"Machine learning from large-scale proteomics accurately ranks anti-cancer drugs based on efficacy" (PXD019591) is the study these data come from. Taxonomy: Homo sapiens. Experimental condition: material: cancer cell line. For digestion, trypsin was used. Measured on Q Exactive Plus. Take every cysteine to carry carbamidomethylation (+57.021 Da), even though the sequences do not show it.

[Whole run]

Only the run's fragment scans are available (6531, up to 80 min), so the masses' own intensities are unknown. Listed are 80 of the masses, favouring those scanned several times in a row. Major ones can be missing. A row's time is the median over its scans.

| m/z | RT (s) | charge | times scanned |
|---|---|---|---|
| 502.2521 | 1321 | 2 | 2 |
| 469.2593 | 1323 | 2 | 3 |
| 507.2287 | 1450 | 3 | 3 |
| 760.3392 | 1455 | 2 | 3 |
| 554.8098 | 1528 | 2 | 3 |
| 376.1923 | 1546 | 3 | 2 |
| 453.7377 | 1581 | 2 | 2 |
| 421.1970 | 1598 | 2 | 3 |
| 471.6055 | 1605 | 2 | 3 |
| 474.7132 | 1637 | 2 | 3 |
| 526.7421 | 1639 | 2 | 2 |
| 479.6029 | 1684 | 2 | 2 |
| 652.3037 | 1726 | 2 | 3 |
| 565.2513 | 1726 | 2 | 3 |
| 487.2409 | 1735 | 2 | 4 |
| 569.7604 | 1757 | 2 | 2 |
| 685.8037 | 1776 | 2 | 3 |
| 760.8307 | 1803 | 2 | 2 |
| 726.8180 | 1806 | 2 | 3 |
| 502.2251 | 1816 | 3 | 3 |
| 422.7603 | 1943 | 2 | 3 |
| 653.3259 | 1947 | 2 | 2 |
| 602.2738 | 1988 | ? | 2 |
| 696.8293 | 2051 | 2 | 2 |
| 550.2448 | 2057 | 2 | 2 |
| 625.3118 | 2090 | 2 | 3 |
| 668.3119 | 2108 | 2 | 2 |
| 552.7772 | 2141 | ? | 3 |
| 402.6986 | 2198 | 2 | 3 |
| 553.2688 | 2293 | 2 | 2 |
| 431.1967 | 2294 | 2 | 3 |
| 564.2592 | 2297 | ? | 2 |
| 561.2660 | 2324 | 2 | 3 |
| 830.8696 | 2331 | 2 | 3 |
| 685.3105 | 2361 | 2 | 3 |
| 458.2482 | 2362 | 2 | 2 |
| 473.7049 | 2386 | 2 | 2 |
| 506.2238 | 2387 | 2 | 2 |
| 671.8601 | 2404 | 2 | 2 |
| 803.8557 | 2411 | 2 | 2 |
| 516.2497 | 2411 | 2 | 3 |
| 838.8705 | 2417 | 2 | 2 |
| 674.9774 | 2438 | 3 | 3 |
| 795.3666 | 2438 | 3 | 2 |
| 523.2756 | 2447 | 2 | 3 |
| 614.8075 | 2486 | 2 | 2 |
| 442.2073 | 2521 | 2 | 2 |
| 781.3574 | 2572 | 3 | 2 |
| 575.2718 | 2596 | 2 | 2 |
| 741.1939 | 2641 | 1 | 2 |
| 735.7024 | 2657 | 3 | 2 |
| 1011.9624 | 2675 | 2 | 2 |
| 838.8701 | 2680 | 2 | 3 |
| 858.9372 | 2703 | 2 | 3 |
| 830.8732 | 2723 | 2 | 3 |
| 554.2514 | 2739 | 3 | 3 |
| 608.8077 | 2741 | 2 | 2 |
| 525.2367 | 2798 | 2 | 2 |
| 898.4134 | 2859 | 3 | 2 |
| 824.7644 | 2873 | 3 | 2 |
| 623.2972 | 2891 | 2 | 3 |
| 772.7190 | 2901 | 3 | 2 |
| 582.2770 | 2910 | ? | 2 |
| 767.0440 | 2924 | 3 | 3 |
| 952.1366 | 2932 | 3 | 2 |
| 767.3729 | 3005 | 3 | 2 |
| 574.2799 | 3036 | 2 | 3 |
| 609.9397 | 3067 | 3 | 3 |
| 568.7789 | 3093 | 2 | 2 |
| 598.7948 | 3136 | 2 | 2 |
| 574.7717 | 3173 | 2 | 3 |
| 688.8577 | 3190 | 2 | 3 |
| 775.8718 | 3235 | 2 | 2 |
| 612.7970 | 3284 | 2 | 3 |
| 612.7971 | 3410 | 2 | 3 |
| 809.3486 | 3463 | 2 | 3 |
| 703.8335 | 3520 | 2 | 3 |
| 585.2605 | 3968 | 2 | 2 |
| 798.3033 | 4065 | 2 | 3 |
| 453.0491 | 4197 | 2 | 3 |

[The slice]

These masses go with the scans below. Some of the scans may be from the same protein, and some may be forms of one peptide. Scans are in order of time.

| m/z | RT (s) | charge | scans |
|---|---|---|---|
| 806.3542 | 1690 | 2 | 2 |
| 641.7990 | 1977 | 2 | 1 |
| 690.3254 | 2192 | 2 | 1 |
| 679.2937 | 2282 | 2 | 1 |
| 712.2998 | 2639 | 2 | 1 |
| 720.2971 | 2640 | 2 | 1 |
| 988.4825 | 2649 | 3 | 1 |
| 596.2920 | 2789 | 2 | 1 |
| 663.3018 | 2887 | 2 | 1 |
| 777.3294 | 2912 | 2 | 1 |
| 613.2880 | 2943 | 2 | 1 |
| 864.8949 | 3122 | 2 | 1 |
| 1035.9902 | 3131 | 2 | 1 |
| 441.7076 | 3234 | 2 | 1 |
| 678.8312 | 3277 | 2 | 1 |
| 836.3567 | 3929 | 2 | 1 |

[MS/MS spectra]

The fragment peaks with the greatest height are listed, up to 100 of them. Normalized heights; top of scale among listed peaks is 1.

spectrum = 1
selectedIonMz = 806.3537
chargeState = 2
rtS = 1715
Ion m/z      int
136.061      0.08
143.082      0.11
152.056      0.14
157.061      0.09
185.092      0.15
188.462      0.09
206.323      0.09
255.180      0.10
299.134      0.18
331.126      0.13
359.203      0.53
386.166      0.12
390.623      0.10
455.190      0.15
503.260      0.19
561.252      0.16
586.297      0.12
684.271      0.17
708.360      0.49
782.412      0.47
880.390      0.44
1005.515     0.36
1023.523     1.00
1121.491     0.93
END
Matches:
1) AASSSSPGSPVASS(ph)PSR (85%)
Fragment matches: [(143.082, "b2"), (185.092, "internal-SP"), (299.134, "b4-H2O"), (359.203, "y3"), (386.166, "b5-H2O"), (561.252, "y11++"), (586.297, "y6-H3PO4"), (684.271, "y6"), (782.412, "y8-H3PO4"), (880.390, "y8"), (1023.523, "y11-H3PO4"), (1121.491, "y11")]

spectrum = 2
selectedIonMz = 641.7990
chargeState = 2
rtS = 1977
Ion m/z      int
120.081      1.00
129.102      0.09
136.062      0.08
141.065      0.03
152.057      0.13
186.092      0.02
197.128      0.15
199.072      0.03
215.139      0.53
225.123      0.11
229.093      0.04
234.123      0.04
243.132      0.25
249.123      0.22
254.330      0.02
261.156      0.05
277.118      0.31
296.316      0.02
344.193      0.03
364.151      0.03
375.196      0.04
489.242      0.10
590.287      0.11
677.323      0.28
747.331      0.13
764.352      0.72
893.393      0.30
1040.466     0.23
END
Matches:
1) ELFESSTNNNK (99%)
Fragment matches: [(120.081, "immonium F"), (129.102, "y1-H2O"), (215.139, "a2"), (225.123, "b2-H2O"), (229.093, "internal-NN"), (243.132, "b2"), (249.123, "internal-FE-CO"), (261.156, "y2"), (277.118, "internal-FE"), (364.151, "internal-FES"), (375.196, "y3"), (489.242, "y4"), (590.287, "y5"), (677.323, "y6"), (747.331, "y7-NH3"), (764.352, "y7"), (893.393, "y8"), (1040.466, "y9")]

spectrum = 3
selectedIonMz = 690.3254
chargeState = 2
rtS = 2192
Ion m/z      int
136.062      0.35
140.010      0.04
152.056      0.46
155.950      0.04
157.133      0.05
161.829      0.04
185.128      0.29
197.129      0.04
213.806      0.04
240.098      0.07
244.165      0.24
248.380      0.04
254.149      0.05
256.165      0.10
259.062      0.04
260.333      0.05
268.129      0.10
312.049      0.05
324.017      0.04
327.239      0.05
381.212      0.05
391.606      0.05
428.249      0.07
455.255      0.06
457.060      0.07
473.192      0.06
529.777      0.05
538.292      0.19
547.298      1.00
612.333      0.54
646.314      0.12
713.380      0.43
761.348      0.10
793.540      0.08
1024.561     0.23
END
Matches:
1) STS(ph)PTLTPSPSPK (90%)
2) S(ph)TSPTLTPSPSPK (5%)
The site of the modification is ambiguous.
Fragment matches for the first candidate: [(244.165, "y2"), (428.249, "y4"), (455.255, "y9-H2O++"), (547.298, "y11-H3PO4++"), (612.333, "y6"), (713.380, "y7"), (1024.561, "y10")]

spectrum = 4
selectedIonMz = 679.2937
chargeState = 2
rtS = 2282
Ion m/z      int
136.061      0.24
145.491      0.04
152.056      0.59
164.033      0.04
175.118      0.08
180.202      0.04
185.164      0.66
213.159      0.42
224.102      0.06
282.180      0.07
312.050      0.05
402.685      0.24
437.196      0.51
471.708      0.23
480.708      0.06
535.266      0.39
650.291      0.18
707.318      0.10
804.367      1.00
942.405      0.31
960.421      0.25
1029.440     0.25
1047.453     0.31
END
Matches:
1) VLSSS(ph)PGDSCLR (95%)
Fragment matches: [(175.118, "y1"), (185.164, "a2"), (213.159, "b2"), (282.180, "b3-H2O"), (402.685, "y7++"), (437.196, "y8-H3PO4++"), (480.708, "y9-H3PO4++"), (535.266, "y4"), (650.291, "y5"), (707.318, "y6"), (804.367, "y7"), (960.421, "y9-H3PO4"), (1047.453, "y10-H3PO4")]

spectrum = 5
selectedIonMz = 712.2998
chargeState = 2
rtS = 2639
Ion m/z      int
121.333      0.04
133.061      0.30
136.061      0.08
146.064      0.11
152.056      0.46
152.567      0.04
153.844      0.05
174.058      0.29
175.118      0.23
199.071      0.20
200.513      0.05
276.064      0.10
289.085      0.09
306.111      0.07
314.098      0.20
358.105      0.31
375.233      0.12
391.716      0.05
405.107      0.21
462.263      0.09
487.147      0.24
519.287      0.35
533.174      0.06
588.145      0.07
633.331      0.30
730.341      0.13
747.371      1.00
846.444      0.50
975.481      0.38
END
Matches:
1) (ac)-MDCEVNNGSSLR (99%)
Fragment matches: [(146.064, "a1"), (174.058, "b1"), (175.118, "y1"), (276.064, "internal-DC"), (289.085, "b2"), (375.233, "y3"), (405.107, "internal-DCE"), (462.263, "y4"), (519.287, "y5"), (633.331, "y6"), (730.341, "y7-NH3"), (747.371, "y7"), (846.444, "y8"), (975.481, "y9")]

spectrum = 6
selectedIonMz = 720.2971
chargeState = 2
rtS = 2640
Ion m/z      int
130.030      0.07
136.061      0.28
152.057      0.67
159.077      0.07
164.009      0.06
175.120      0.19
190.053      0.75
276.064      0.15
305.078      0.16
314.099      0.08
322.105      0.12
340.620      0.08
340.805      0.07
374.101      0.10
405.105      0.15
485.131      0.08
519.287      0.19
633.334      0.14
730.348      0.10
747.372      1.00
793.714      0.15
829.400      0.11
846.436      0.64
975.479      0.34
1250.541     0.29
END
Compared with scan 5, this peptide measures about 15.99 Da heavier. Shared peaks include that scan's y1, y5, y6, y7, y8 and y9. Moved by the same mass: that scan's b1 to 190.053, b2 to 305.078.
Matches:
1) (ac)-M(ox)DCEVNNGSSLR (99%)
Fragment matches: [(175.120, "y1"), (190.053, "b1"), (276.064, "internal-DC"), (305.078, "b2"), (405.105, "internal-DCE"), (519.287, "y5"), (633.334, "y6"), (730.348, "y7-NH3"), (747.372, "y7"), (829.400, "y8-NH3"), (846.436, "y8"), (975.479, "y9"), (1250.541, "y11")]

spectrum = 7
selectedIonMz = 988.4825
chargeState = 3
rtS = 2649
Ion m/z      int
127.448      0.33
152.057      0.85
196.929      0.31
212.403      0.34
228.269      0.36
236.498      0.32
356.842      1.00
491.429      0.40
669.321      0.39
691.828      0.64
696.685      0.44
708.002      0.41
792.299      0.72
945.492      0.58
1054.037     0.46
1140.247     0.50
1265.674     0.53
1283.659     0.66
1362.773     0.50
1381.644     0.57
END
Matches: unassigned

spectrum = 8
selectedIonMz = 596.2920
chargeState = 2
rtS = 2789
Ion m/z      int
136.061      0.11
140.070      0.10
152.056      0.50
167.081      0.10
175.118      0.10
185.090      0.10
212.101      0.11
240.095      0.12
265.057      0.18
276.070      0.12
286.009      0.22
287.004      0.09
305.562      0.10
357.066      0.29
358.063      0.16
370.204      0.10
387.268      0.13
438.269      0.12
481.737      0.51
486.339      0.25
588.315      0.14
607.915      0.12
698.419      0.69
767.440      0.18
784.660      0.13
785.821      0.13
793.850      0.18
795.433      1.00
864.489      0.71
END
Matches:
1) QTPS(ph)PDVVLR (99%)
Fragment matches: [(175.118, "y1"), (212.101, "b2-H2O"), (387.268, "y3"), (481.737, "y8++"), (486.339, "y4"), (698.419, "y6"), (767.440, "y7-H3PO4"), (864.489, "y8-H3PO4")]

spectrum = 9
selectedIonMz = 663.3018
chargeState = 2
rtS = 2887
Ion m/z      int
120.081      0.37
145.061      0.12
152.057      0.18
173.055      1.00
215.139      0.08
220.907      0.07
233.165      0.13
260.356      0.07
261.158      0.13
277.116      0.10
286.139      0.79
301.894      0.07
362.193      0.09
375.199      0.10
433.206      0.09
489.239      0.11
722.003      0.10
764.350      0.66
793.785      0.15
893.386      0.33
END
Compared with scan 2, the neutral mass is about 43.01 Da heavier. The peaks in common include that scan's y2, y3, y4, y7 and y8. Shifted by that mass: scan 2's b2 to 286.139.
Matches:
1) (carb)-ELFESSTNNNK (90%)
Fragment matches: [(120.081, "immonium F"), (145.061, "a1"), (173.055, "b1"), (261.158, "y2"), (277.116, "internal-FE"), (286.139, "b2"), (375.199, "y3"), (433.206, "b3"), (489.239, "y4"), (764.350, "y7"), (893.386, "y8")]

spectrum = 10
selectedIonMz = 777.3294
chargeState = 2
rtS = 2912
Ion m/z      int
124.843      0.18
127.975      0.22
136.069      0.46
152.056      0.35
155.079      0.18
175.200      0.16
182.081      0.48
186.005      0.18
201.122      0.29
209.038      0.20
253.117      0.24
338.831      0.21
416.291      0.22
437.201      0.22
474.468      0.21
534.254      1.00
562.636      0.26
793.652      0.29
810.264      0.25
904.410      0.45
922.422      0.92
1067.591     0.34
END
Matches:
1) LSLEGDHS(ph)TPPSAY (50%)
2) LSLEGDHST(ph)PPSAY (35%)
The site of the modification is ambiguous.
Fragment matches for the first candidate: [(182.081, "y1"), (201.122, "b2"), (253.117, "y2"), (437.201, "y4"), (534.254, "y5"), (922.422, "b9-H3PO4")]

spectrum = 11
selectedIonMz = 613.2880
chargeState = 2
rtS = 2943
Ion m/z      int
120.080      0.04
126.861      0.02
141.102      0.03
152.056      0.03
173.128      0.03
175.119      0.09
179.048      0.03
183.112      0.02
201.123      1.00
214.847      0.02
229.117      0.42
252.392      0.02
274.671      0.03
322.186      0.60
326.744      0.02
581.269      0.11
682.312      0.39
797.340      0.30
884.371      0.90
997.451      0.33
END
Matches:
1) DIISDTSGDFR (99%)
Fragment matches: [(120.080, "immonium F"), (175.119, "y1"), (201.123, "a2"), (229.117, "b2"), (322.186, "y2"), (581.269, "y5"), (682.312, "y6"), (797.340, "y7"), (884.371, "y8"), (997.451, "y9")]

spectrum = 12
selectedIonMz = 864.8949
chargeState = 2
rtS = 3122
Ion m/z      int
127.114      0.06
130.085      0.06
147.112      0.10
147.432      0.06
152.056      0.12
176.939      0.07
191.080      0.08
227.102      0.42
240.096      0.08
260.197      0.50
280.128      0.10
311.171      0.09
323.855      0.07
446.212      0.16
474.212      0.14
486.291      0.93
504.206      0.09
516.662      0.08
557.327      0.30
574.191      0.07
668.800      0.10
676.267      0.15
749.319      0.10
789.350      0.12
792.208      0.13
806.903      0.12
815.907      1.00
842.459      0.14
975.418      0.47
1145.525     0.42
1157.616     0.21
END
Matches:
1) (ac)-AS(ph)PGHSDLGEVAPEIK (98%)
Fragment matches: [(130.085, "y1-NH3"), (147.112, "y1"), (227.102, "internal-PE"), (260.197, "y2"), (280.128, "b3-H3PO4"), (474.212, "b5-H3PO4"), (486.291, "y4"), (557.327, "y5"), (676.267, "b7-H3PO4"), (789.350, "b8-H3PO4"), (815.907, "parent-H3PO4++"), (842.459, "y8"), (975.418, "b10-H3PO4"), (1145.525, "b12-H3PO4")]

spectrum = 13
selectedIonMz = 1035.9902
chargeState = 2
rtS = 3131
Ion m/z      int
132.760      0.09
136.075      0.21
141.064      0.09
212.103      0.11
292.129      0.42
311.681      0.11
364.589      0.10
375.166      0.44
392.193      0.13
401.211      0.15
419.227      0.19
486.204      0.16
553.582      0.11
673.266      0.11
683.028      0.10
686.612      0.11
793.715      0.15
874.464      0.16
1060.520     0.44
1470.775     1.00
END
Matches:
1) YQT(ph)QPVTLGEVEQVQSGK (90%)
Fragment matches: [(136.075, "immonium Y"), (292.129, "b2"), (375.166, "b3-H3PO4"), (401.211, "y4-H2O"), (419.227, "y4"), (874.464, "y8"), (1060.520, "y10"), (1470.775, "y14")]

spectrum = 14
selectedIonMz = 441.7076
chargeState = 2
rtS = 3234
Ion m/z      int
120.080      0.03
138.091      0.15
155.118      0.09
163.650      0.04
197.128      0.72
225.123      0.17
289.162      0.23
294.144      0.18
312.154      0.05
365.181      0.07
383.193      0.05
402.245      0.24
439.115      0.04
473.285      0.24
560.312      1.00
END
Matches:
1) (ac)-S(ph)ISALGGR (98%)
Fragment matches: [(225.123, "b2-H3PO4"), (289.162, "y3"), (312.154, "b3-H3PO4"), (383.193, "b4-H3PO4"), (402.245, "y4"), (473.285, "y5"), (560.312, "y6")]

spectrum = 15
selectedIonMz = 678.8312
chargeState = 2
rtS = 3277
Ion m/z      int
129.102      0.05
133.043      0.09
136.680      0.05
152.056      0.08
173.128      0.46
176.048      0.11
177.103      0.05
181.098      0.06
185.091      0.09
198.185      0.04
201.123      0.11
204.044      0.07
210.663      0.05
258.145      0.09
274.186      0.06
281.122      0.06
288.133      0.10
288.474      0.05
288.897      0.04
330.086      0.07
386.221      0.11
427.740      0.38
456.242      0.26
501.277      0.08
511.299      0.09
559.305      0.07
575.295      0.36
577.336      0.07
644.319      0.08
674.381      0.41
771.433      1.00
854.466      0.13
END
Matches:
1) TVGFT(ph)PPTSLTR (99%)
Fragment matches: [(173.128, "a2"), (201.123, "b2"), (258.145, "b3"), (386.221, "y7++"), (427.740, "y8-H3PO4++"), (501.277, "y9-H3PO4++"), (577.336, "y5"), (674.381, "y6"), (771.433, "y7"), (854.466, "y8-H3PO4")]

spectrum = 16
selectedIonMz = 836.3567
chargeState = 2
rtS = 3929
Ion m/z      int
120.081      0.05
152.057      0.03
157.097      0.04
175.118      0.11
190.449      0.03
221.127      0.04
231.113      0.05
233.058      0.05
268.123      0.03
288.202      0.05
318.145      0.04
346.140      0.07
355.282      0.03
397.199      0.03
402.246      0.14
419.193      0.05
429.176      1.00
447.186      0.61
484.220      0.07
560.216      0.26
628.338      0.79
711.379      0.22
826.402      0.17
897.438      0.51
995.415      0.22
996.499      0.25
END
Matches:
1) (pyro)-QSFTMVADT(ph)PENLR (99%)
Fragment matches: [(120.081, "immonium F"), (175.118, "y1"), (288.202, "y2"), (318.145, "a3"), (346.140, "b3"), (402.246, "y3"), (419.193, "a4"), (429.176, "b4-H2O"), (447.186, "b4"), (560.216, "b5-H2O"), (628.338, "y5"), (711.379, "y6-H3PO4"), (826.402, "y7-H3PO4"), (897.438, "y8-H3PO4"), (995.415, "y8"), (996.499, "y9-H3PO4")]

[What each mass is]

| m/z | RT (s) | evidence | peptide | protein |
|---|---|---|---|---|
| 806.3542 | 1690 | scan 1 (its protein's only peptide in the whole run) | AASSSSPGSPVASS(ph)PSR | GBF1 (rests on one peptide) |
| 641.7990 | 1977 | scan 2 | ELFESSTNNNK | MYO6 |
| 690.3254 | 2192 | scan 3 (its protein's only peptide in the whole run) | STS(ph)PTLTPSPSPK (site uncertain) | ANKS6 (rests on one peptide) |
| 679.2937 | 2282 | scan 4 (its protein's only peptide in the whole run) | VLSSS(ph)PGDSCLR | PUM1 (rests on one peptide) |
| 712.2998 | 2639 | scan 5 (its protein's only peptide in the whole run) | (ac)-MDCEVNNGSSLR | BID (rests on one peptide) |
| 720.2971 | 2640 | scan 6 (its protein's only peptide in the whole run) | (ac)-M(ox)DCEVNNGSSLR | BID (rests on one peptide) |
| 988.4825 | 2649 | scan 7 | no label | - |
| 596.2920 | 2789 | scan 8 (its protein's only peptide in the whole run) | QTPS(ph)PDVVLR | LIMCH1 (rests on one peptide) |
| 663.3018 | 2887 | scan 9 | (carb)-ELFESSTNNNK | MYO6 |
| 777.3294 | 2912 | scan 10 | LSLEGDHS(ph)TPPSAY (site uncertain) | ANXA2 (or a close relative) |
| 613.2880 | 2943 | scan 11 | DIISDTSGDFR | ANXA2 (or a close relative) |
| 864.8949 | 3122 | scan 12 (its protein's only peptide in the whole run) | (ac)-AS(ph)PGHSDLGEVAPEIK | URGCP (rests on one peptide) |
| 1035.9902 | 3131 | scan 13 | YQT(ph)QPVTLGEVEQVQSGK | SVIL |
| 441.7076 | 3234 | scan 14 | (ac)-S(ph)ISALGGR | ZNF185 |
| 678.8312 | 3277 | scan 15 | TVGFT(ph)PPTSLTR | CCDC6 |
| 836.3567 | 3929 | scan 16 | (pyro)-QSFTMVADT(ph)PENLR | LASP1 |

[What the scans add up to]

- Scans 10 and 11: 2 peptides of Annexin A2 (ANXA2, P07355). These scans cover residues 11-24 and 158-168 of its 339 residues. Each could also come from a close relative.